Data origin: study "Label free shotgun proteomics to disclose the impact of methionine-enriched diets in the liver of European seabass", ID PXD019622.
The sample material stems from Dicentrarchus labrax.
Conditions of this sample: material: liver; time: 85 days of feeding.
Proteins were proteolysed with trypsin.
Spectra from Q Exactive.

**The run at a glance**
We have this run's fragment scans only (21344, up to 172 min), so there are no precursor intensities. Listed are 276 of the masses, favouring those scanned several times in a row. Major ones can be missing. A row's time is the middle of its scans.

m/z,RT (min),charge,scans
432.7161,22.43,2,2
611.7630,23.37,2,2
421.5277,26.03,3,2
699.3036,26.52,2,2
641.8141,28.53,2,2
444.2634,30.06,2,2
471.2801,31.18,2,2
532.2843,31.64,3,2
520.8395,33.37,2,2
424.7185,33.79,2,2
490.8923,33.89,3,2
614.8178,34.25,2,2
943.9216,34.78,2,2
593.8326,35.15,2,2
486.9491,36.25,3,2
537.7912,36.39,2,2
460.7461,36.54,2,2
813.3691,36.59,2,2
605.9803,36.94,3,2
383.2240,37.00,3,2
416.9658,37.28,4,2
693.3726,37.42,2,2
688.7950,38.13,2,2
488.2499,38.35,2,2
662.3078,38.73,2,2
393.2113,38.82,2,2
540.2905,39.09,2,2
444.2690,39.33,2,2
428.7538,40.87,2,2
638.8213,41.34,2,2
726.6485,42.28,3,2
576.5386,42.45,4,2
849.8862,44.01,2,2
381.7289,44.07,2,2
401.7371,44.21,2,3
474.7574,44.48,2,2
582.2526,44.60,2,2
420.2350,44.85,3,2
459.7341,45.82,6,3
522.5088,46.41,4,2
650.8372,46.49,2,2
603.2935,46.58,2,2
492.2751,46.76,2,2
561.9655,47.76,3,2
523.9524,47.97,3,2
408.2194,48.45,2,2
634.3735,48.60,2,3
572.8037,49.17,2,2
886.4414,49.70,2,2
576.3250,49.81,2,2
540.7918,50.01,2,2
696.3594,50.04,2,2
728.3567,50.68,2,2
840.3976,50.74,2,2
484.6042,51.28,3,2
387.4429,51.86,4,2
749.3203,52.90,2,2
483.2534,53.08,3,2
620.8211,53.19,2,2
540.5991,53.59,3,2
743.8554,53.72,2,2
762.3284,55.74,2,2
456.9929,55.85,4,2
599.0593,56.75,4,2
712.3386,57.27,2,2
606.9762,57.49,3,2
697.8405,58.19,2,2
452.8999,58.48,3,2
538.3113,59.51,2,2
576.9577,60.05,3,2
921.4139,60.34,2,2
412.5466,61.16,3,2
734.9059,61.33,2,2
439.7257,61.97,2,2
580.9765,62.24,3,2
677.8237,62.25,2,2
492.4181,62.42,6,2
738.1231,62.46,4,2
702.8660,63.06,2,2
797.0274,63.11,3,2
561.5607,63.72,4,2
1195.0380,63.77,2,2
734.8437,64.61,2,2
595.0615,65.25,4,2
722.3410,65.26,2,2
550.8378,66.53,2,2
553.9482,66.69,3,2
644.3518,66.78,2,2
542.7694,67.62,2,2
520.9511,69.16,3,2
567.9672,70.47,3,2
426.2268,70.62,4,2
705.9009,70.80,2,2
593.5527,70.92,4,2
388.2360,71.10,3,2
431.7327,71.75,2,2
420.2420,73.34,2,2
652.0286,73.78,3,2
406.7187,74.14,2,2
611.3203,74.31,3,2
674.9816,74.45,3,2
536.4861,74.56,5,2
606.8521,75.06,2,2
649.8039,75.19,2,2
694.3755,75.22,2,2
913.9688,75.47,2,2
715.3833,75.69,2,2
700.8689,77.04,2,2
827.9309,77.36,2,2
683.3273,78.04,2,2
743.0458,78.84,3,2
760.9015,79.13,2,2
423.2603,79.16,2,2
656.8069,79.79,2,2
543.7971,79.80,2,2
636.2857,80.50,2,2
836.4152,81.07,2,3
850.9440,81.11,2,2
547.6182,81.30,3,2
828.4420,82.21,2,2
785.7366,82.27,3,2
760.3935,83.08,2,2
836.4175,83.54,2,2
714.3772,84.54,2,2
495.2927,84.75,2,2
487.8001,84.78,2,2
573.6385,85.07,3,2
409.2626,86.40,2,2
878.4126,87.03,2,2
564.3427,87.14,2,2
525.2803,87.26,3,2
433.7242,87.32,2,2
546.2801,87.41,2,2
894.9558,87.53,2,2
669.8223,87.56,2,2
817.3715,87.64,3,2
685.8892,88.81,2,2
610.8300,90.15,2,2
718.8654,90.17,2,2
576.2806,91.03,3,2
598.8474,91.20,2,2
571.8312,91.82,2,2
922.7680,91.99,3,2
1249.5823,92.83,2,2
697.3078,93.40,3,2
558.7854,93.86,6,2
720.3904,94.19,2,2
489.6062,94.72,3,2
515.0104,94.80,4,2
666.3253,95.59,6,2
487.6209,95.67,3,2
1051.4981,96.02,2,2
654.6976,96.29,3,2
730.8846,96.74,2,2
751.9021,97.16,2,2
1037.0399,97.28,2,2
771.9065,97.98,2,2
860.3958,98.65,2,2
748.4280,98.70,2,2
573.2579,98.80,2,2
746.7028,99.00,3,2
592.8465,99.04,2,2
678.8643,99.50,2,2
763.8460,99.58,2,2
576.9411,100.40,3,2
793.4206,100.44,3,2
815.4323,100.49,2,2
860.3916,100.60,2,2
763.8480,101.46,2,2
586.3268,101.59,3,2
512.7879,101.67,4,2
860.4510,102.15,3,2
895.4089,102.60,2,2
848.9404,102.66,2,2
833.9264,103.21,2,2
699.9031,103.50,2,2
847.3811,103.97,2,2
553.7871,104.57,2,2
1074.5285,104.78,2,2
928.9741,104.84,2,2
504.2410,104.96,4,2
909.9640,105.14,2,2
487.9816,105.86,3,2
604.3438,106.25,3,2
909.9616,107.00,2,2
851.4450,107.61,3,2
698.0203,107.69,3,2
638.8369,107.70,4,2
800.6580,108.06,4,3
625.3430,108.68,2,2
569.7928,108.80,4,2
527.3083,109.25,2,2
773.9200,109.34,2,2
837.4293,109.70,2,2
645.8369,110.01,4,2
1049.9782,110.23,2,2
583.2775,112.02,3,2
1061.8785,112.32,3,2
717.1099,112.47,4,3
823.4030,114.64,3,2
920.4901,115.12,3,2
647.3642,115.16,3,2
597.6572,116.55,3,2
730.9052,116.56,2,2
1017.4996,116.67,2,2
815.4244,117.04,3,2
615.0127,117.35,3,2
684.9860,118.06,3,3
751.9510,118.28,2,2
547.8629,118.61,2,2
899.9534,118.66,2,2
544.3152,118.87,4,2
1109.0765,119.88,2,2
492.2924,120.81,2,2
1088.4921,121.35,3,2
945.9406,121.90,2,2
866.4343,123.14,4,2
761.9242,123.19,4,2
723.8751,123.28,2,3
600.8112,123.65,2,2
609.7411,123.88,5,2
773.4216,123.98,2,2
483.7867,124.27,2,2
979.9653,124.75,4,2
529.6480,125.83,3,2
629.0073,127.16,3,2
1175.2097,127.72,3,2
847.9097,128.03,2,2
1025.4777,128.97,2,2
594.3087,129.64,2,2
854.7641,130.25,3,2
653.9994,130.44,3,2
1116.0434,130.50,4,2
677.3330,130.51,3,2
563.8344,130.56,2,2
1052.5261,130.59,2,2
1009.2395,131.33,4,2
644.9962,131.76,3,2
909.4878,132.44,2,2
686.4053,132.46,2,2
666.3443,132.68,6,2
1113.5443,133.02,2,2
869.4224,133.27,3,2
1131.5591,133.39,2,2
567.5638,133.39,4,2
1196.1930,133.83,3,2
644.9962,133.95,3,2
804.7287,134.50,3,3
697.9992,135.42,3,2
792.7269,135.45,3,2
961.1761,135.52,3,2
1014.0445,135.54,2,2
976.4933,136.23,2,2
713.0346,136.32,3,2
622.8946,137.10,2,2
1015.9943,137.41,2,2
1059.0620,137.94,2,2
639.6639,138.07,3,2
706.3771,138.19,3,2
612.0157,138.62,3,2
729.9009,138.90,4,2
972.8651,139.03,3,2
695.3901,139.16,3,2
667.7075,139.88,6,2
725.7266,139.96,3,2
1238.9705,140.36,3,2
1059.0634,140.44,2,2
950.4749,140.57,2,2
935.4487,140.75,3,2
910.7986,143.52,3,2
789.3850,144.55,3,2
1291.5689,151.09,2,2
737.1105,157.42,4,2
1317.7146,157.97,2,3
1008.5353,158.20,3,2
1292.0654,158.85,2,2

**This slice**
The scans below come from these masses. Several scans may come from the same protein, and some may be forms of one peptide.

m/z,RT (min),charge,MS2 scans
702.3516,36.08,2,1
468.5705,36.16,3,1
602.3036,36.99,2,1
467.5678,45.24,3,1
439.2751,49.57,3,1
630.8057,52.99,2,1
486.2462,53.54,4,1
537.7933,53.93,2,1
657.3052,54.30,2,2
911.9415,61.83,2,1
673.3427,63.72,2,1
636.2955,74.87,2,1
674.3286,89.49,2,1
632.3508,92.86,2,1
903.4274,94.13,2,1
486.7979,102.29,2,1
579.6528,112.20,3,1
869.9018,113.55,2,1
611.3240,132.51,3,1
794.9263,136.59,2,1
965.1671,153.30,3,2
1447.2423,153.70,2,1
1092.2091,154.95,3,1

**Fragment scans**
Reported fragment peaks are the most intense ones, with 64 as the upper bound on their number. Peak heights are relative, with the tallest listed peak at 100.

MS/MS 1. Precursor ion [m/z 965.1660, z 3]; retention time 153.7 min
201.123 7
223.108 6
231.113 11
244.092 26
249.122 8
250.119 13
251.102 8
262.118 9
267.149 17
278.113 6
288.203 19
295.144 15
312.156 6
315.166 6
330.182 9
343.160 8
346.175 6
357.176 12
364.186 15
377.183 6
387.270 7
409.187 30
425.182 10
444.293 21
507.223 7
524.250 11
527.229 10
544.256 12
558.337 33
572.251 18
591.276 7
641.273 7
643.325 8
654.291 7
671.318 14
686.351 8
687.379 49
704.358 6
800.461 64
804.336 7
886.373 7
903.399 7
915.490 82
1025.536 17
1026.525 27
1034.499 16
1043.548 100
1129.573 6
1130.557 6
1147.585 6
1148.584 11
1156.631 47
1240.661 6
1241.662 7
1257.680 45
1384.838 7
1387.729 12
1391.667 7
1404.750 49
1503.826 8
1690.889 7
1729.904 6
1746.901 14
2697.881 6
Identified fragments: 288.203 is y2 | 387.270 is y3 | 444.293 is y4 | 558.337 is y5 | 687.379 is y6 | 800.461 is y7 | 915.490 is y8 | 1043.548 is y9 | 1156.631 is y10 | 1257.680 is y11 | 1404.750 is y12 | 1503.826 is y13 | 1746.901 is y16 | 295.144 is b2 | 409.187 is b3 | 572.251 is b4 | 671.318 is b5 | 1034.499 is b8 | 1147.585 is b9 | 1025.536 is y9-H2O | 1026.525 is y9-NH3 | 1240.661 is y11-NH3 | 1387.729 is y12-NH3 | 654.291 is b5-NH3 | 903.399 is b7-H2O | 1129.573 is b9-H2O | 1130.557 is b9-NH3 | 267.149 is a2 | 544.256 is a4 | 643.325 is a5 | 223.108 is internal SY-CO | 231.113 is internal FT-H2O | 244.092 is internal QD | 249.122 is internal FT | 250.119 is internal NY-CO | 251.102 is internal SY | 262.118 is internal FN | 278.113 is internal NY | 343.160 is internal GGEV | 346.175 is internal SYL-H2O | 357.176 is internal LQD | 364.186 is internal SYL | 377.183 is internal NYV | 425.182 is internal FNY | 524.250 is internal FNYV | 1241.662 is y11-NH3 M+1
Best match: FFNYVSYLIGGEVFTLQDIENGVLR (prob. 0.99)
Source protein: DEP domain-containing protein (zgc:152951, A0A8C4DD34)

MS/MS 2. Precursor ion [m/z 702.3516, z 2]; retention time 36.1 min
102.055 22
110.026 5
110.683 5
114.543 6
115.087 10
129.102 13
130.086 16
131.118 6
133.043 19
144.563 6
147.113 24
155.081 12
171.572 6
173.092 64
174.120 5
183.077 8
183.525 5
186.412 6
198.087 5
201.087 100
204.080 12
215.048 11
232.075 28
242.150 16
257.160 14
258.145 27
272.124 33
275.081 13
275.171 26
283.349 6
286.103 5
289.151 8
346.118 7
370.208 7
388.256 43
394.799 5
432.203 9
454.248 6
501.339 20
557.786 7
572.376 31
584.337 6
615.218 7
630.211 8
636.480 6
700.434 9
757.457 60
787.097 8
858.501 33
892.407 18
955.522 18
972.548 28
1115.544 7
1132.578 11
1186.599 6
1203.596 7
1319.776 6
Identified fragments: 147.113 is y1 | 275.171 is y2 | 388.256 is y3 | 501.339 is y4 | 572.376 is y5 | 700.434 is y6 | 757.457 is y7 | 858.501 is y8 | 972.548 is y9 | 1132.578 is y10 | 201.087 is b2 | 272.124 is b3 | 129.102 is y1-H2O | 130.086 is y1-NH3 | 257.160 is y2-H2O | 258.145 is y2-NH3 | 955.522 is y9-NH3 | 1115.544 is y10-NH3 | 557.786 is y10-H2O(2+) | 1186.599 is y11-NH3 | 183.077 is b2-H2O | 173.092 is a2 | 204.080 is internal AC(+57.02)-CO | 232.075 is internal AC(+57.02) | 242.150 is internal LQ | 275.081 is internal C(+57.02)N | 346.118 is internal AC(+57.02)N | 370.208 is internal GQAL | 102.055 is immonium E | 133.043 is immonium C(cam)
Best match: AEAC(+57.02)NTGQALLQK (prob. 0.99)
Source protein: DEP domain-containing protein (zgc:152951, A0A8C4DD34)

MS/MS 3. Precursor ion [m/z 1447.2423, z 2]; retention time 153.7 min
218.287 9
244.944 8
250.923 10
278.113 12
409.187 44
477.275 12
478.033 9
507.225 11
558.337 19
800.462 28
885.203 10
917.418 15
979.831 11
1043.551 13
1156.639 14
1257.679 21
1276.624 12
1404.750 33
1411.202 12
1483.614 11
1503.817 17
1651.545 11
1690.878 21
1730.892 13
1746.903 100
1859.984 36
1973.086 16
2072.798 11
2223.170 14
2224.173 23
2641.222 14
Same neutral mass as scan 1, in a different charge state and at about the same time. Recurring here: scan 1's y5, y7, y9, y10, y11, y12, y13 and y16.
Identified fragments: 558.337 is y5 | 800.462 is y7 | 1043.551 is y9 | 1156.639 is y10 | 1257.679 is y11 | 1404.750 is y12 | 1503.817 is y13 | 1746.903 is y16 | 1859.984 is y17 | 1973.086 is y18 | 2223.170 is y20 | 409.187 is b3 | 278.113 is internal NY | 477.275 is internal SYLI | 2224.173 is y20 M+1
Best match: FFNYVSYLIGGEVFTLQDIENGVLR (prob. 0.99)
Source protein: DEP domain-containing protein (zgc:152951, A0A8C4DD34)

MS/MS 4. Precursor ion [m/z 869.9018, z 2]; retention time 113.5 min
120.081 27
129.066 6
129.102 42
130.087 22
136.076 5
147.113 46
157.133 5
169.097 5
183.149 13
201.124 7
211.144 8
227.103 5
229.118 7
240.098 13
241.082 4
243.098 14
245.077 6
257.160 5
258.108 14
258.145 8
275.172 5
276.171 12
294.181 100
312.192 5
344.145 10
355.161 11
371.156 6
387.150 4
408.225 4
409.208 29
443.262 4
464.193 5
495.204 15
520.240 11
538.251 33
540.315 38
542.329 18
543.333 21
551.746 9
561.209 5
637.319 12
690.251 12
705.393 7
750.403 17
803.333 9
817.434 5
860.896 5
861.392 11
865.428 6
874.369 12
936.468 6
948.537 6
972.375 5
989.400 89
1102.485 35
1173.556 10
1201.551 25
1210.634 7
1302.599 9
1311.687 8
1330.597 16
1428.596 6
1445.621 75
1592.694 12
Identified fragments: 147.113 is y1 | 294.181 is y2 | 409.208 is y3 | 538.251 is y4 | 637.319 is y5 | 750.403 is y6 | 865.428 is y7 | 936.468 is y8 | 561.209 is b4 | 690.251 is b5 | 803.333 is b6 | 874.369 is b7 | 989.400 is b8 | 495.204 is b8(2+) | 1102.485 is b9 | 551.746 is b9(2+) | 1201.551 is b10 | 1330.597 is b11 | 1445.621 is b12 | 1592.694 is b13 | 129.102 is y1-H2O | 130.087 is y1-NH3 | 276.171 is y2-H2O | 520.240 is y4-H2O | 972.375 is b8-NH3 | 1428.596 is b12-NH3 | 1173.556 is a10 | 1302.599 is a11 | 860.896 is precursor-H2O(2+) | 861.392 is precursor-NH3(2+) | 201.124 is internal DL-CO | 229.118 is internal DL | 245.077 is internal DE | 344.145 is internal VED | 120.081 is immonium F
Best match: C(+57.02)ERDELADLVEDFK (prob. 0.99)
Source protein: DEP domain-containing protein (zgc:152951, A0A8C4DD34)

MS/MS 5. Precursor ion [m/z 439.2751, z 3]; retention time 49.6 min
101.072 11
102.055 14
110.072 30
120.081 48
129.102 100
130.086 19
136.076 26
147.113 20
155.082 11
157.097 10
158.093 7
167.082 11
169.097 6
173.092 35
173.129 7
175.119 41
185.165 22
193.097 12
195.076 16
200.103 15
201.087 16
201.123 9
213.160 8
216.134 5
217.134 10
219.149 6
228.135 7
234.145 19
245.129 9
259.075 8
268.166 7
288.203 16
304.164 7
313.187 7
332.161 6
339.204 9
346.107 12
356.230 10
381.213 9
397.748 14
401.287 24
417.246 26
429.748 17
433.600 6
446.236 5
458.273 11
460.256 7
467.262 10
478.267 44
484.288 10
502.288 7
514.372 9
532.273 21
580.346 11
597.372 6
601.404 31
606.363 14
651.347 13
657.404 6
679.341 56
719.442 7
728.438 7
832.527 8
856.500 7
Identified fragments: 147.113 is y1 | 234.145 is y2 | 381.213 is y3 | 478.267 is y4 | 606.363 is y5 | 719.442 is y6 | 832.527 is y7 | 356.230 is b4 | 484.288 is b5 | 597.372 is b6 | 129.102 is y1-H2O | 130.086 is y1-NH3 | 216.134 is y2-H2O | 460.256 is y4-H2O | 169.097 is b2-NH3 | 268.166 is b3-NH3 | 339.204 is b4-NH3 | 467.262 is b5-NH3 | 580.346 is b6-NH3 | 433.600 is precursor-NH3(3+) | 228.135 is internal GVA | 313.187 is internal AQL | 332.161 is internal PFS | 101.072 is immonium Q | 120.081 is immonium F
Best match: KGVAQLLKPFSK (prob. 0.99)
Source protein: DEP domain-containing protein (zgc:152951, A0A8C4DD34)

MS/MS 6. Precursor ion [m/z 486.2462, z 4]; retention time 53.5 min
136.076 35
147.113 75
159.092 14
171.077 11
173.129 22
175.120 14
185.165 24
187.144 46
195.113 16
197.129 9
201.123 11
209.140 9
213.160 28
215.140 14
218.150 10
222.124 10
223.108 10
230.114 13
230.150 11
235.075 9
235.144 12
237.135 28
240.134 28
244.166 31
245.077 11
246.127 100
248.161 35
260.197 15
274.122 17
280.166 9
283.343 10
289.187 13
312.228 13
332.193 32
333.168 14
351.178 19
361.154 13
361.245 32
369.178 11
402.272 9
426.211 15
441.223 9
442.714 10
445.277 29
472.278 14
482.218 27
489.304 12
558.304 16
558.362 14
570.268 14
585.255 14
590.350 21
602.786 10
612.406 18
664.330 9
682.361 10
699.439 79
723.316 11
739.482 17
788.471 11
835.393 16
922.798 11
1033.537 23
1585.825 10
Identified fragments: 147.113 is y1 | 248.161 is y2 | 361.245 is y3 | 489.304 is y4 | 590.350 is y5 | 240.134 is b2 | 369.178 is b3 | 585.255 is b5 | 835.393 is b7 | 230.150 is y2-H2O | 472.278 is y4-NH3 | 222.124 is b2-H2O | 223.108 is b2-NH3 | 361.154 is internal MTQ
Best match: (-17.03)-QKETDHLKEEMTQITK (prob. 0.99)
Source protein: SKICH domain-containing protein (calcoco2, A0A8C4NZ08)

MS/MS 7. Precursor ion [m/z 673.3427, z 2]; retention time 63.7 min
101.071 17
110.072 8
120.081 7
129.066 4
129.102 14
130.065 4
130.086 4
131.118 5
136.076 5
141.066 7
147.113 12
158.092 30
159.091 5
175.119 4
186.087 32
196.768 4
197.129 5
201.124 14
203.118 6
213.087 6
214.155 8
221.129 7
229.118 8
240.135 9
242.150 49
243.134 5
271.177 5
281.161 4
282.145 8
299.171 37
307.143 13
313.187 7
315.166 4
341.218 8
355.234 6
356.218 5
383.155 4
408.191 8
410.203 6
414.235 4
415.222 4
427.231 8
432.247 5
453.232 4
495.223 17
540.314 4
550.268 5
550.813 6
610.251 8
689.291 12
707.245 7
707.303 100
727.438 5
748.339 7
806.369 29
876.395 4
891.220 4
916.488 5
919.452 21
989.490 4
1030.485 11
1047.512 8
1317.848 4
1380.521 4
Identified fragments: 147.113 is y1 | 307.143 is y2 | 408.191 is y3 | 495.223 is y4 | 610.251 is y5 | 707.303 is y6 | 806.369 is y7 | 919.452 is y8 | 1047.512 is y9 | 186.087 is b2 | 299.171 is b3 | 427.231 is b4 | 540.314 is b5 | 129.102 is y1-H2O | 130.086 is y1-NH3 | 689.291 is y6-H2O | 1030.485 is y9-NH3 | 281.161 is b3-H2O | 282.145 is b3-NH3 | 410.203 is b4-NH3 | 158.092 is a2 | 271.177 is a3 | 197.129 is internal VP | 213.087 is internal PD | 214.155 is internal LQ-CO | 242.150 is internal LQ | 313.187 is internal ALQ | 341.218 is internal QLV | 355.234 is internal LQL | 101.071 is immonium Q
Best match: NALQLVPDSTC(+57.02)K (prob. 0.99)
Source protein: C3/C5 convertase (LOC127363596, A0A8C4EH92)

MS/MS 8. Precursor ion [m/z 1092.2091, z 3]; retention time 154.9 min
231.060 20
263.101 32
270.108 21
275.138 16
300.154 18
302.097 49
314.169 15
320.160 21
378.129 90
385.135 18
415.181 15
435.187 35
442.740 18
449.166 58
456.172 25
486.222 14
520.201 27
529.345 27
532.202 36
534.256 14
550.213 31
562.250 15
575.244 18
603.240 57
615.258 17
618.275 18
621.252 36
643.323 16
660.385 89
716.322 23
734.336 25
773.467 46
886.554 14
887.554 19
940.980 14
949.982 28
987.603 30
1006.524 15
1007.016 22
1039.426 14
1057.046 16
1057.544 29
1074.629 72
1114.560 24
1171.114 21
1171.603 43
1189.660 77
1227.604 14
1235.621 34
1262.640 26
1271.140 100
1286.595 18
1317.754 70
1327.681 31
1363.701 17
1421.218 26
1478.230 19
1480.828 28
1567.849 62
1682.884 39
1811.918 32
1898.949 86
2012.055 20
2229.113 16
Identified fragments: 529.345 is y4 | 660.385 is y5 | 773.467 is y6 | 886.554 is y7 | 987.603 is y8 | 1074.629 is y9 | 1189.660 is y10 | 1317.754 is y11 | 1480.828 is y12 | 1567.849 is y13 | 1682.884 is y14 | 1811.918 is y15 | 1898.949 is y16 | 949.982 is y16(2+) | 1006.524 is y17(2+) | 1057.046 is y18(2+) | 1114.560 is y19(2+) | 1235.621 is y21(2+) | 1271.140 is y22(2+) | 1327.681 is y23(2+) | 1478.230 is y26(2+) | 320.160 is b3 | 435.187 is b4 | 550.213 is b5 | 621.252 is b6 | 734.336 is b7 | 940.980 is y16-H2O(2+) | 532.202 is b5-H2O | 603.240 is b6-H2O | 716.322 is b7-H2O | 231.060 is internal DD | 263.101 is internal FD | 300.154 is internal DAI | 302.097 is internal DDA | 314.169 is internal IAE | 378.129 is internal FDD | 415.181 is internal DDAI | 449.166 is internal AFDD | 1057.544 is y18(2+) M+1
Best match: TAFDDAIAELDTLSEDSYKDSTLIMQLLR (prob. 0.99)
Source protein: 14-3-3 domain-containing protein (LOC127366403, A0A8P4G6V3)

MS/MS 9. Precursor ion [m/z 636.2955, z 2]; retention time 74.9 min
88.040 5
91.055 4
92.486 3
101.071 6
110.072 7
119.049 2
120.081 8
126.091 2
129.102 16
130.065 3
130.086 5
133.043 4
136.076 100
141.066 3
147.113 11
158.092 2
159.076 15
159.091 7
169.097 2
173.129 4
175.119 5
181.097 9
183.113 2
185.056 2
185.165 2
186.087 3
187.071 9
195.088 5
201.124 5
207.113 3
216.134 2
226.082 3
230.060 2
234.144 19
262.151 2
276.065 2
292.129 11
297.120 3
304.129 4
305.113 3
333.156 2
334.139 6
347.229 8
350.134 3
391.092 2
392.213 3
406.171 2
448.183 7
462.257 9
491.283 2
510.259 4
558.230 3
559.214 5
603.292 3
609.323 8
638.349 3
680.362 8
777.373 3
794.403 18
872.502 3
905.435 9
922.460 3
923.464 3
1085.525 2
Identified fragments: 147.113 is y1 | 234.144 is y2 | 347.229 is y3 | 462.257 is y4 | 609.323 is y5 | 680.362 is y6 | 794.403 is y7 | 922.460 is y8 | 1085.525 is y9 | 187.071 is b2 | 350.134 is b3 | 129.102 is y1-H2O | 130.086 is y1-NH3 | 216.134 is y2-H2O | 777.373 is y7-NH3 | 905.435 is y8-NH3 | 88.040 is a1 | 159.076 is a2 | 158.092 is internal NA-CO | 173.129 is internal IS-CO | 183.113 is internal IS-H2O | 186.087 is internal NA | 201.124 is internal IS | 292.129 is internal YQ | 333.156 is internal NAF | 334.139 is internal AFD | 406.171 is internal YQN | 448.183 is internal NAFD | 101.071 is immonium Q | 120.081 is immonium F | 136.076 is immonium Y | 923.464 is y8 M+1
Best match: DAYQNAFDISK (prob. 0.90)
Source protein: 14-3-3 domain-containing protein (LOC127366403, A0A8P4G6V3)

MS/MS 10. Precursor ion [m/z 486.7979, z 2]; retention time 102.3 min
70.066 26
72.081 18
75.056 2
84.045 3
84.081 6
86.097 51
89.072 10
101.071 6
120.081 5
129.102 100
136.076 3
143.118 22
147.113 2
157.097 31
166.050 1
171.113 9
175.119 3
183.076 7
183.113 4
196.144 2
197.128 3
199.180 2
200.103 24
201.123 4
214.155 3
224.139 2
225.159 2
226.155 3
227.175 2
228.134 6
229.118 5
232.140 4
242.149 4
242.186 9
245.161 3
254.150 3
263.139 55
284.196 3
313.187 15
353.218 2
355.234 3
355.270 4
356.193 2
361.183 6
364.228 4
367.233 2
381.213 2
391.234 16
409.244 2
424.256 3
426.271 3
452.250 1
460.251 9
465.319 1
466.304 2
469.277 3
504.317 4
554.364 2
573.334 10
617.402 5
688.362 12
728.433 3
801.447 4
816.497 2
Identified fragments: 263.139 is y2 | 391.234 is y3 | 504.317 is y4 | 617.402 is y5 | 816.497 is y7 | 157.097 is b2 | 228.134 is b3 | 356.193 is b4 | 469.277 is b5 | 728.433 is y6-NH3 | 452.250 is b5-NH3 | 129.102 is a2 | 143.118 is internal VA-CO | 171.113 is internal VA | 199.180 is internal LL-CO | 200.103 is internal AQ | 214.155 is internal QL-CO | 226.155 is internal KP | 227.175 is internal LL | 242.149 is internal QL | 242.186 is internal LK | 313.187 is internal AQL | 355.234 is internal QLL | 355.270 is internal LLK | 426.271 is internal AQLL | 70.066 is immonium P | 72.081 is immonium V | 84.045 is immonium Q-NH3 | 84.081 is immonium K-NH3 | 86.097 is immonium L/I | 101.071 is immonium Q | 120.081 is immonium F
Best match: GVAQLLKPF (prob. 0.99)
Source protein: DEP domain-containing protein (zgc:152951, A0A8C4DD34)

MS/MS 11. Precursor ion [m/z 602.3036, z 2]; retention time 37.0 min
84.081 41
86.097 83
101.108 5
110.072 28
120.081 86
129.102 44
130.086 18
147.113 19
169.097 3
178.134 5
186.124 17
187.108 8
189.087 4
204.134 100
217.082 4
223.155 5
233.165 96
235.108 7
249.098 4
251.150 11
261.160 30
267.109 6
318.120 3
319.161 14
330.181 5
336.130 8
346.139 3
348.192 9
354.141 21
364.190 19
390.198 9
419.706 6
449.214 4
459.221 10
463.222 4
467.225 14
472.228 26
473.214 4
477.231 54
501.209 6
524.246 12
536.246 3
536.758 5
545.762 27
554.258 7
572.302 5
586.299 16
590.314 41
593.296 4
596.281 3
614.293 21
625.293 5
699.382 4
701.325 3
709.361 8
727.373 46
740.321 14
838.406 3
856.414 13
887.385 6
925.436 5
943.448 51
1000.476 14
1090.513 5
Identified fragments: 147.113 is y1 | 204.134 is y2 | 319.161 is y3 | 390.198 is y4 | 590.314 is y6 | 856.414 is y8 | 943.448 is y9 | 472.228 is y9(2+) | 1090.513 is y10 | 545.762 is y10(2+) | 261.160 is b2 | 348.192 is b3 | 477.231 is b4 | 614.293 is b5 | 727.373 is b6 | 364.190 is b6(2+) | 1000.476 is b9 | 129.102 is y1-H2O | 130.086 is y1-NH3 | 186.124 is y2-H2O | 187.108 is y2-NH3 | 572.302 is y6-H2O | 838.406 is y8-H2O | 419.706 is y8-H2O(2+) | 925.436 is y9-H2O | 463.222 is y9-H2O(2+) | 536.758 is y10-H2O(2+) | 330.181 is b3-H2O | 459.221 is b4-H2O | 596.281 is b5-H2O | 709.361 is b6-H2O | 233.165 is a2 | 586.299 is a5 | 699.382 is a6 | 593.296 is precursor-H2O(2+) | 189.087 is internal SE-CO | 217.082 is internal SE | 223.155 is internal HL-CO | 235.108 is internal FS | 249.098 is internal EH-H2O | 251.150 is internal HL | 267.109 is internal EH | 336.130 is internal SEH-H2O | 354.141 is internal SEH | 467.225 is internal SEHL | 501.209 is internal FSEH | 84.081 is immonium K-NH3 | 86.097 is immonium L/I | 101.108 is immonium K | 110.072 is immonium H | 120.081 is immonium F
Best match: LFSEHLSADGK (prob. 0.99)
Source protein: DEP domain-containing protein (zgc:152951, A0A8C4DD34)

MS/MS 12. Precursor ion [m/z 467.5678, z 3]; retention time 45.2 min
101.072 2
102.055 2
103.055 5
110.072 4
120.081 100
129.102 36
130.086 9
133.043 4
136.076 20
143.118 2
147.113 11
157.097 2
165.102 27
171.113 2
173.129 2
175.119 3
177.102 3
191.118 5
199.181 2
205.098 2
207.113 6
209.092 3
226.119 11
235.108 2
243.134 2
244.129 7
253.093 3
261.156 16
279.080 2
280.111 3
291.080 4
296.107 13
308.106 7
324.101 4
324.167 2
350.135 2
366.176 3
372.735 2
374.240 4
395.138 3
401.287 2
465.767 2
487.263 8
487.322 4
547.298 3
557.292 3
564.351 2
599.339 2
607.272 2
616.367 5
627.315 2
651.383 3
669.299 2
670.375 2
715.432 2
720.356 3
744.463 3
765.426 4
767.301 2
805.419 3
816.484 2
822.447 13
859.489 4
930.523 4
Identified fragments: 147.113 is y1 | 261.156 is y2 | 374.240 is y3 | 487.322 is y4 | 616.367 is y5 | 744.463 is y6 | 372.735 is y6(2+) | 859.489 is y7 | 930.523 is y8 | 465.767 is y8(2+) | 547.298 is y9(2+) | 627.315 is y10(2+) | 308.106 is b2 | 129.102 is y1-H2O | 130.086 is y1-NH3 | 244.129 is y2-NH3 | 599.339 is y5-NH3 | 280.111 is a2 | 207.113 is internal YA-CO | 235.108 is internal YA | 243.134 is internal EL | 296.107 is internal C(+57.02)Y-CO | 324.101 is internal C(+57.02)Y | 350.135 is internal YAD | 395.138 is internal C(+57.02)YA | 102.055 is immonium E | 120.081 is immonium F | 133.043 is immonium C(cam) | 136.076 is immonium Y
Best match: FC(+57.02)YADKELINK (prob. 0.99)
Source protein: Multifunctional fusion protein (A0A8P4G655)

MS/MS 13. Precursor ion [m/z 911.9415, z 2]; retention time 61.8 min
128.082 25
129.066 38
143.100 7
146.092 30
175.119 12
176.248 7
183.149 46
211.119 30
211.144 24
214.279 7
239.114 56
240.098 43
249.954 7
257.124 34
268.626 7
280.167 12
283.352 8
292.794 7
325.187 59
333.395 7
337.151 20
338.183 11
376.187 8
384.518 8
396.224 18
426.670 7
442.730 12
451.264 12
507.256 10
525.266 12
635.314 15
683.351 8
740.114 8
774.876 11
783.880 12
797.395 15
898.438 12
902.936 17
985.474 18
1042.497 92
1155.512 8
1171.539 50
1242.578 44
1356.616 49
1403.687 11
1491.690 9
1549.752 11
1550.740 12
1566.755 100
Identified fragments: 175.119 is y1 | 338.183 is y2 | 451.264 is y3 | 683.351 is y5 | 797.395 is y6 | 898.438 is y7 | 985.474 is y8 | 1042.497 is y9 | 1171.539 is y10 | 1242.578 is y11 | 1356.616 is y12 | 1566.755 is y14 | 783.880 is y14(2+) | 257.124 is b2 | 774.876 is y14-H2O(2+) | 239.114 is b2-H2O | 240.098 is b2-NH3 | 337.151 is b3-NH3 | 635.314 is b6-NH3 | 902.936 is precursor-H2O(2+) | 183.149 is internal PL-CO | 211.144 is internal PL | 325.187 is internal PLN | 396.224 is internal PLNA | 525.266 is internal PLNAE
Best match: QQPLNAEGSTNTMLYR (prob. 0.99)
Source protein: Multifunctional fusion protein (A0A8P4G655)

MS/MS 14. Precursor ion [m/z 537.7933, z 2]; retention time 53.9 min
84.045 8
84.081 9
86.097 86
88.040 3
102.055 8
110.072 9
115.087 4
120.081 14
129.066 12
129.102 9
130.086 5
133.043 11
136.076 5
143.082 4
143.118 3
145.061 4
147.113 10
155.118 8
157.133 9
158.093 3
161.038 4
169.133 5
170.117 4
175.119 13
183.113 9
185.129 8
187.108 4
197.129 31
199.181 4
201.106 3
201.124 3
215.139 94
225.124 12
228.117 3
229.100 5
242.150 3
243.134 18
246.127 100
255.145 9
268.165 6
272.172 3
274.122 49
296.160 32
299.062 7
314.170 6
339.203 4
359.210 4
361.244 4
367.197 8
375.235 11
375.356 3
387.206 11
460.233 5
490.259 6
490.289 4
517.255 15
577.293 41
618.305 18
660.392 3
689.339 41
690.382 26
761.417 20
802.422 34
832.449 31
Identified fragments: 175.119 is y1 | 375.235 is y3 | 490.259 is y4 | 577.293 is y5 | 690.382 is y6 | 761.417 is y7 | 832.449 is y8 | 243.134 is b2 | 314.170 is b3 | 158.093 is y1-NH3 | 225.124 is b2-H2O | 296.160 is b3-H2O | 367.197 is b4-H2O | 102.055 is a1 | 215.139 is a2 | 115.087 is internal AA-CO | 143.082 is internal AA | 157.133 is internal IA-CO | 183.113 is internal LS-H2O | 185.129 is internal IA | 201.124 is internal LS | 84.045 is immonium E-H2O | 86.097 is immonium L/I | 88.040 is immonium D
Best match: EIAALSDTVR (prob. 0.99)
Source protein: Nuclear factor 7, brain (LOC127356631, A0A8C4NR55)
Probable second peptide in the scan: C(+57.02)LIATGGMPR, charge 2, m/z 538.28; its peaks: 272.172 is y2 | 274.122 is b2 | 387.206 is b3 | 460.233 is y4 | 517.255 is y5 | 618.305 is y6 | 689.339 is y7 | 802.422 is y8

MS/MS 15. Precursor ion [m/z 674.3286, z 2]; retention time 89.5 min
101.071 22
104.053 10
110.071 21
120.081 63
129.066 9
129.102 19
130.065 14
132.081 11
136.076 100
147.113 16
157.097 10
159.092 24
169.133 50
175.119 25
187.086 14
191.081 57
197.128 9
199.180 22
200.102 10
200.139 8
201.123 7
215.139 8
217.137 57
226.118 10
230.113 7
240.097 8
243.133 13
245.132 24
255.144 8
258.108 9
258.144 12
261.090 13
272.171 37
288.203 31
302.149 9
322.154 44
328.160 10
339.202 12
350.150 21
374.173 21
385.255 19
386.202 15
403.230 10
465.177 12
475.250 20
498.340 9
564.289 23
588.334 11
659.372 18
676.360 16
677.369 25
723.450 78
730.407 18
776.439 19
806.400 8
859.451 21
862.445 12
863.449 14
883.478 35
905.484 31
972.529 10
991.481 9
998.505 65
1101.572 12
Identified fragments: 175.119 is y1 | 272.171 is y2 | 385.255 is y3 | 498.340 is y4 | 723.450 is y6 | 883.478 is y7 | 998.505 is y8 | 350.150 is b2 | 465.177 is b3 | 255.144 is y2-NH3 | 322.154 is a2 | 339.202 is internal PQI | 101.071 is immonium Q | 136.076 is immonium Y | 159.092 is immonium W
Best match: YWDC(+57.02)PQIIPR (prob. 0.99)
Source protein: N-acetylmuramoyl-L-alanine amidase (pglyrp2, A0A8P4G1N3)

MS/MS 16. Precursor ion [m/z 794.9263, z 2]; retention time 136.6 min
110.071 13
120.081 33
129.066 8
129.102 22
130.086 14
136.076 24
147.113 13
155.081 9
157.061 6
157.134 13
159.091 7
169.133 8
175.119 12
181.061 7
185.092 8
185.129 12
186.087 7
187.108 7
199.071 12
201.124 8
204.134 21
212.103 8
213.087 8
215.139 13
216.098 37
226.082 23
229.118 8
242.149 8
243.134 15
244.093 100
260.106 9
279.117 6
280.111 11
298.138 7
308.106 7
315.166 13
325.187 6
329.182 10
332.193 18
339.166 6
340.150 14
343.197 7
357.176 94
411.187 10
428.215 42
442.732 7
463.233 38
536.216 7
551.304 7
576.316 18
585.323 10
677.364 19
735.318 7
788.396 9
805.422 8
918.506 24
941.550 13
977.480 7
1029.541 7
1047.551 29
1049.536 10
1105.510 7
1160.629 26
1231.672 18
Identified fragments: no ion series assigned
Best match: none found

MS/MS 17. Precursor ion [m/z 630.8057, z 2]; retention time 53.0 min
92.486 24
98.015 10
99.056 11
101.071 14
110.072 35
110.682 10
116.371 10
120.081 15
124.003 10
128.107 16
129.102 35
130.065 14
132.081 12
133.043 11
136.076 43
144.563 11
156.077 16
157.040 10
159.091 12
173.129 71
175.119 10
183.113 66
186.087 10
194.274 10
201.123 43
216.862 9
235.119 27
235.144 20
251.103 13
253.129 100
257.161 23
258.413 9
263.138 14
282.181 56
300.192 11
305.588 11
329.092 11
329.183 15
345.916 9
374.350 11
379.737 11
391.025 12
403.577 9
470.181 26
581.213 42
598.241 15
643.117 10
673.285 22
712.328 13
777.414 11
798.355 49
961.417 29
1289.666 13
Identified fragments: 156.077 is y1 | 253.129 is y2 | 470.181 is y4 | 598.241 is y5 | 798.355 is y7 | 961.417 is y8 | 201.123 is b2 | 300.192 is b3 | 235.119 is y2-H2O | 581.213 is y5-NH3 | 183.113 is b2-H2O | 282.181 is b3-H2O | 173.129 is a2 | 186.087 is internal QG | 235.144 is internal VY-CO | 251.103 is internal YS | 263.138 is internal VY | 329.183 is internal SIQ | 101.071 is immonium Q | 110.072 is immonium H | 133.043 is immonium C(cam) | 136.076 is immonium Y
Best match: VTVYSIQGC(+57.02)PH (prob. 0.99)
Source protein: DEP domain-containing protein (zgc:152951, A0A8C4DD34)

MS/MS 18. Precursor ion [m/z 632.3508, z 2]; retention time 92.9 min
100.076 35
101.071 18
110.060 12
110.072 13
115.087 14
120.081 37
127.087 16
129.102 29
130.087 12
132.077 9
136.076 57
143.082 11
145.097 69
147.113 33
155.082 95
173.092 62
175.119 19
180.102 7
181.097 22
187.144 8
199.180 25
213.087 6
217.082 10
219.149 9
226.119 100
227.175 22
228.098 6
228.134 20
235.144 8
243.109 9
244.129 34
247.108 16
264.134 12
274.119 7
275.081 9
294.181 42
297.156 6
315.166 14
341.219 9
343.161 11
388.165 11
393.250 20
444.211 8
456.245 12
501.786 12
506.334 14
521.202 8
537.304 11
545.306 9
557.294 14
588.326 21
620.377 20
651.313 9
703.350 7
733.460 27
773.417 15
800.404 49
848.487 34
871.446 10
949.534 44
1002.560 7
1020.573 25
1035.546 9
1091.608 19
Identified fragments: 147.113 is y1 | 294.181 is y2 | 393.250 is y3 | 506.334 is y4 | 620.377 is y5 | 733.460 is y6 | 848.487 is y7 | 949.534 is y8 | 1020.573 is y9 | 1091.608 is y10 | 173.092 is b2 | 244.129 is b3 | 315.166 is b4 | 871.446 is b9 | 129.102 is y1-H2O | 130.087 is y1-NH3 | 1002.560 is y9-H2O | 501.786 is y9-H2O(2+) | 537.304 is y10-H2O(2+) | 155.082 is b2-H2O | 226.119 is b3-H2O | 297.156 is b4-H2O | 145.097 is a2 | 115.087 is internal AA-CO | 143.082 is internal AA | 217.082 is internal TD | 228.134 is internal LN | 341.219 is internal LNL | 343.161 is internal DLN | 444.211 is internal TDLN | 456.245 is internal DLNL | 120.081 is immonium F
Best match: ATAATDLNLVFK (prob. 0.99)
Source protein: C3/C5 convertase (LOC127363596, A0A8C4EH92)

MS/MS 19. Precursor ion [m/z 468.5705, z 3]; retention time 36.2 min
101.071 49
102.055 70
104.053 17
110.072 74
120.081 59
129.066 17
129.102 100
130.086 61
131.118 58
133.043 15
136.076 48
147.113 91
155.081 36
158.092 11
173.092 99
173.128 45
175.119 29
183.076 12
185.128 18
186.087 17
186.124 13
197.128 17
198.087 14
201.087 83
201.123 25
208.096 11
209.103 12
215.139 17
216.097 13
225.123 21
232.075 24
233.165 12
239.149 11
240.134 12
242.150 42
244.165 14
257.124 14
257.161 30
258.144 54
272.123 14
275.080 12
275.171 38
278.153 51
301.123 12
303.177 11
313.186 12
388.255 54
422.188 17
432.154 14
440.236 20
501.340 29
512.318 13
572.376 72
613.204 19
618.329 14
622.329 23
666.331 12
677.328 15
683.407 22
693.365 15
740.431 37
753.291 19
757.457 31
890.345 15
The same neutral mass as scan 2, in a different charge state and at about the same time. Recurring here: that scan's b2, b3, y1, y2, y3, y4, y5 and y7.
Identified fragments: 147.113 is y1 | 275.171 is y2 | 388.255 is y3 | 501.340 is y4 | 572.376 is y5 | 757.457 is y7 | 201.087 is b2 | 272.123 is b3 | 432.154 is b4 | 129.102 is y1-H2O | 130.086 is y1-NH3 | 257.161 is y2-H2O | 258.144 is y2-NH3 | 683.407 is y6-NH3 | 740.431 is y7-NH3 | 183.076 is b2-H2O | 173.092 is a2 | 257.124 is internal GQA | 313.186 is internal QAL | 101.071 is immonium Q | 102.055 is immonium E | 133.043 is immonium C(cam)
Best match: AEAC(+57.02)NTGQALLQK (prob. 0.99)
Source protein: DEP domain-containing protein (zgc:152951, A0A8C4DD34)

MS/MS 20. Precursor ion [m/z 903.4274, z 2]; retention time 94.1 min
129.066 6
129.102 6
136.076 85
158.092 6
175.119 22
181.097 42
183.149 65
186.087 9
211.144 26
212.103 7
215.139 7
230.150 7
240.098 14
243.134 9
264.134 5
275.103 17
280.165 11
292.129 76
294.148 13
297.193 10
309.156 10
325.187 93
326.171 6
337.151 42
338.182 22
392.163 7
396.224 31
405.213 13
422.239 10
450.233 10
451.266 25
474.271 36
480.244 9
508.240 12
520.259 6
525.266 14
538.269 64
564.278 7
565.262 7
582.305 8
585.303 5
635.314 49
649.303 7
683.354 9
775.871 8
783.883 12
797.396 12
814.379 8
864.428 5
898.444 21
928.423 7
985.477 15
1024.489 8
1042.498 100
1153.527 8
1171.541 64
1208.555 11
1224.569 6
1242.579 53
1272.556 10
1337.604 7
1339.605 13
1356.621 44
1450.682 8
Relative to scan 13, this peptide measures about 17.03 Da lighter. The peaks in common include scan 13's y6, y7, y8, y9, y10, y11, y12 and y14(2+). Moved by the same mass: that scan's b2 to 240.098.
Identified fragments: 175.119 is y1 | 338.182 is y2 | 451.266 is y3 | 582.305 is y4 | 683.354 is y5 | 797.396 is y6 | 898.444 is y7 | 985.477 is y8 | 1042.498 is y9 | 1171.541 is y10 | 1242.579 is y11 | 1356.621 is y12 | 783.883 is y14(2+) | 240.098 is b2 | 337.151 is b3 | 450.233 is b4 | 564.278 is b5 | 635.314 is b6 | 158.092 is y1-NH3 | 1024.489 is y9-H2O | 1153.527 is y10-H2O | 1339.605 is y12-NH3 | 212.103 is a2 | 309.156 is a3 | 422.239 is a4 | 183.149 is internal PL-CO | 186.087 is internal NA | 211.144 is internal PL | 325.187 is internal PLN | 396.224 is internal PLNA | 525.266 is internal PLNAE | 136.076 is immonium Y
Best match: (-17.03)-QQPLNAEGSTNTMLYR (prob. 0.99)
Source protein: Multifunctional fusion protein (A0A8P4G655)
Probable second peptide in the scan: YQLESQENFEPFM(+15.99)K, charge 2, m/z 903.40; its peaks: 292.129 is b2 | 294.148 is y2 | 405.213 is b3 | 538.269 is y4 | 814.379 is y6 | 928.423 is y7 | 1272.556 is y10

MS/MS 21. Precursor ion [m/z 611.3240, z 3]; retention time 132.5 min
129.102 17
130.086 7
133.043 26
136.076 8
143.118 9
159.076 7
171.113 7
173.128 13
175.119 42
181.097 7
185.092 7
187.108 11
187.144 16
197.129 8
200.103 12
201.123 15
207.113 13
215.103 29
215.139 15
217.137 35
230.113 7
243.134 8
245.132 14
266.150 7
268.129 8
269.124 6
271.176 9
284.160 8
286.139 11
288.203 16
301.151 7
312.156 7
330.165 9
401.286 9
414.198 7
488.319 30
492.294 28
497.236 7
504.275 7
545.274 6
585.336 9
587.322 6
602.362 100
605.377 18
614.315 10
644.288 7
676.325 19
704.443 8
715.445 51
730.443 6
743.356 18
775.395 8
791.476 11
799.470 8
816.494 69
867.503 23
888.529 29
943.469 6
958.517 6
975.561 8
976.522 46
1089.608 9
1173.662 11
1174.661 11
Identified fragments: 175.119 is y1 | 288.203 is y2 | 401.286 is y3 | 488.319 is y4 | 602.362 is y5 | 715.445 is y6 | 816.494 is y7 | 976.522 is y8 | 1089.608 is y9 | 215.103 is b2 | 286.139 is b3 | 414.198 is b4 | 614.315 is b6 | 743.356 is b7 | 271.176 is y2-NH3 | 585.336 is y5-NH3 | 799.470 is y7-NH3 | 958.517 is y8-H2O | 268.129 is b3-H2O | 187.108 is a2 | 173.128 is internal SL-CO | 187.144 is internal TL-CO | 197.129 is internal TL-H2O | 200.103 is internal AQ | 201.123 is internal SL | 215.139 is internal TL | 243.134 is internal LE | 312.156 is internal SLE-H2O | 330.165 is internal SLE | 133.043 is immonium C(cam)
Best match: VDAQSLEIC(+57.02)TLNSIIR (prob. 0.99)
Source protein: SKICH domain-containing protein (calcoco2, A0A8C4NZ08)

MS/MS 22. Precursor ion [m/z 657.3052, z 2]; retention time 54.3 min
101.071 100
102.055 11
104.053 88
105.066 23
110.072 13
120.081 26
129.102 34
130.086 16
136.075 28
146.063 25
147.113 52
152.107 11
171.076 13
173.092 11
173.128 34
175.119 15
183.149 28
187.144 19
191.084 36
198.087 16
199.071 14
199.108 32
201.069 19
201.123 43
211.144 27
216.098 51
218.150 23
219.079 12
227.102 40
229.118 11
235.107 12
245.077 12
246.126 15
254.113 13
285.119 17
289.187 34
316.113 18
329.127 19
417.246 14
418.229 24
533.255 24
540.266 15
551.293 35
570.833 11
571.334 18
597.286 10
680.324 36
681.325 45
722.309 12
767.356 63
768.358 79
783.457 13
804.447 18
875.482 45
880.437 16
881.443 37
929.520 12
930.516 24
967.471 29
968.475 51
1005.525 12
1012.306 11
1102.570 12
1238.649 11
Identified fragments: 147.113 is y1 | 218.150 is y2 | 289.187 is y3 | 418.229 is y4 | 533.255 is y5 | 680.324 is y6 | 767.356 is y7 | 880.437 is y8 | 967.471 is y9 | 219.079 is b2 | 129.102 is y1-H2O | 130.086 is y1-NH3 | 201.123 is y2-NH3 | 201.069 is b2-H2O | 329.127 is b3-H2O | 191.084 is a2 | 316.113 is internal DEA | 101.071 is immonium Q | 102.055 is immonium E | 104.053 is immonium M | 120.081 is immonium F
Best match: MSQSLSFDEAAK (prob. 0.99)
Source protein: SKICH domain-containing protein (calcoco2, A0A8C4NZ08)

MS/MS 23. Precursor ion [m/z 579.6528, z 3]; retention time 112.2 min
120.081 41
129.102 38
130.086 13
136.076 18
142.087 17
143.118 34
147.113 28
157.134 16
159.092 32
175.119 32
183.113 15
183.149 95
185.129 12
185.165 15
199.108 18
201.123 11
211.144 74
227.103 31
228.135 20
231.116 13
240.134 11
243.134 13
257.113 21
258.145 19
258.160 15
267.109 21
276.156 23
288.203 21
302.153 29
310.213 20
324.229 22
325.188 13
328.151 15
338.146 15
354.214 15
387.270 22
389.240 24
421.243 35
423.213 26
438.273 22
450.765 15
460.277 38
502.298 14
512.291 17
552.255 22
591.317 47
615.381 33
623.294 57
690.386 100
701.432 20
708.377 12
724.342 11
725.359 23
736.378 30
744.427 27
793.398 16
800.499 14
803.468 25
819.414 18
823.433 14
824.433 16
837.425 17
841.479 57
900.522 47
Identified fragments: 147.113 is y1 | 276.156 is y2 | 389.240 is y3 | 460.277 is y4 | 591.317 is y5 | 690.386 is y6 | 803.468 is y7 | 900.522 is y8 | 450.765 is y8(2+) | 423.213 is b3 | 552.255 is b4 | 623.294 is b5 | 736.378 is b6 | 837.425 is b7 | 129.102 is y1-H2O | 130.086 is y1-NH3 | 258.145 is y2-H2O | 819.414 is b7-H2O | 258.160 is a2 | 302.153 is internal VMA | 310.213 is internal PIV | 338.146 is internal HEA | 512.291 is internal PIVMA | 159.092 is immonium W
Best match: WVHEAITPIVMALEK (prob. 0.99)
Source protein: N-acylethanolamine-hydrolyzing acid amidase (NAAA, E6ZFN9)

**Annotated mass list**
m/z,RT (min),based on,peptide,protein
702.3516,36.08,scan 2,AEAC(+57.02)NTGQALLQK,DEP domain-containing protein (A0A8C4DD34)
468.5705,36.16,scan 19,AEAC(+57.02)NTGQALLQK,DEP domain-containing protein (A0A8C4DD34)
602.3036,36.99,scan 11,LFSEHLSADGK,DEP domain-containing protein (A0A8C4DD34)
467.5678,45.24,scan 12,FC(+57.02)YADKELINK,Multifunctional fusion protein (A0A8P4G655)
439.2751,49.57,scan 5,KGVAQLLKPFSK,DEP domain-containing protein (A0A8C4DD34)
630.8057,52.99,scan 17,VTVYSIQGC(+57.02)PH,DEP domain-containing protein (A0A8C4DD34)
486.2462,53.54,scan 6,(-17.03)-QKETDHLKEEMTQITK,calcoco2
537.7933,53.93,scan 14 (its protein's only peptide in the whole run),EIAALSDTVR,"Nuclear factor 7, brain (A0A8C4NR55) (rests on one peptide)"
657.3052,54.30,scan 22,MSQSLSFDEAAK,calcoco2
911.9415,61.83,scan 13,QQPLNAEGSTNTMLYR,Multifunctional fusion protein (A0A8P4G655)
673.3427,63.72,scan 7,NALQLVPDSTC(+57.02)K,C3/C5 convertase (A0A8C4EH92)
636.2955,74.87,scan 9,DAYQNAFDISK,14-3-3 domain-containing protein (A0A8P4G6V3)
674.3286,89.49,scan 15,YWDC(+57.02)PQIIPR,pglyrp2
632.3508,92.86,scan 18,ATAATDLNLVFK,C3/C5 convertase (A0A8C4EH92)
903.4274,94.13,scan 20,(-17.03)-QQPLNAEGSTNTMLYR,Multifunctional fusion protein (A0A8P4G655)
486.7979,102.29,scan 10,GVAQLLKPF,DEP domain-containing protein (A0A8C4DD34)
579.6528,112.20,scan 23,WVHEAITPIVMALEK,NAAA
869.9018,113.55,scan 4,C(+57.02)ERDELADLVEDFK,DEP domain-containing protein (A0A8C4DD34)
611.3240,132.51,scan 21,VDAQSLEIC(+57.02)TLNSIIR,calcoco2
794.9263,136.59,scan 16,unknown,-
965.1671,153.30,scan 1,FFNYVSYLIGGEVFTLQDIENGVLR,DEP domain-containing protein (A0A8C4DD34)
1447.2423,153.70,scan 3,FFNYVSYLIGGEVFTLQDIENGVLR,DEP domain-containing protein (A0A8C4DD34)
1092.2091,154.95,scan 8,TAFDDAIAELDTLSEDSYKDSTLIMQLLR,14-3-3 domain-containing protein (A0A8P4G6V3)

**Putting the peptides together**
- Scans 1, 2, 3, 4, 5, 10, 11, 17 and 19: 7 peptides of DEP domain-containing protein (zgc:152951, A0A8C4DD34). These scans cover residues 12-22, 124-137, 174-186, 251-261, 328-352 and 356-367 of its 493 residues.
- Scans 6, 21 and 22: 3 peptides of SKICH domain-containing protein (calcoco2, A0A8C4NZ08). These scans cover residues 253-268, 282-293 and 324-339 of its 636 residues.
- Scans 7 and 18: 2 peptides of C3/C5 convertase (LOC127363596, A0A8C4EH92). These scans cover residues 354-365 and 610-621 of its 775 residues.
- Scans 8 and 9: 2 peptides of 14-3-3 domain-containing protein (LOC127366403, A0A8P4G6V3). These scans cover residues 150-160 and 197-225 of its 247 residues.
- Scans 12, 13 and 20: 2 peptides of Multifunctional fusion protein (A0A8P4G655). These scans cover residues 205-215 and 294-309 of its 674 residues.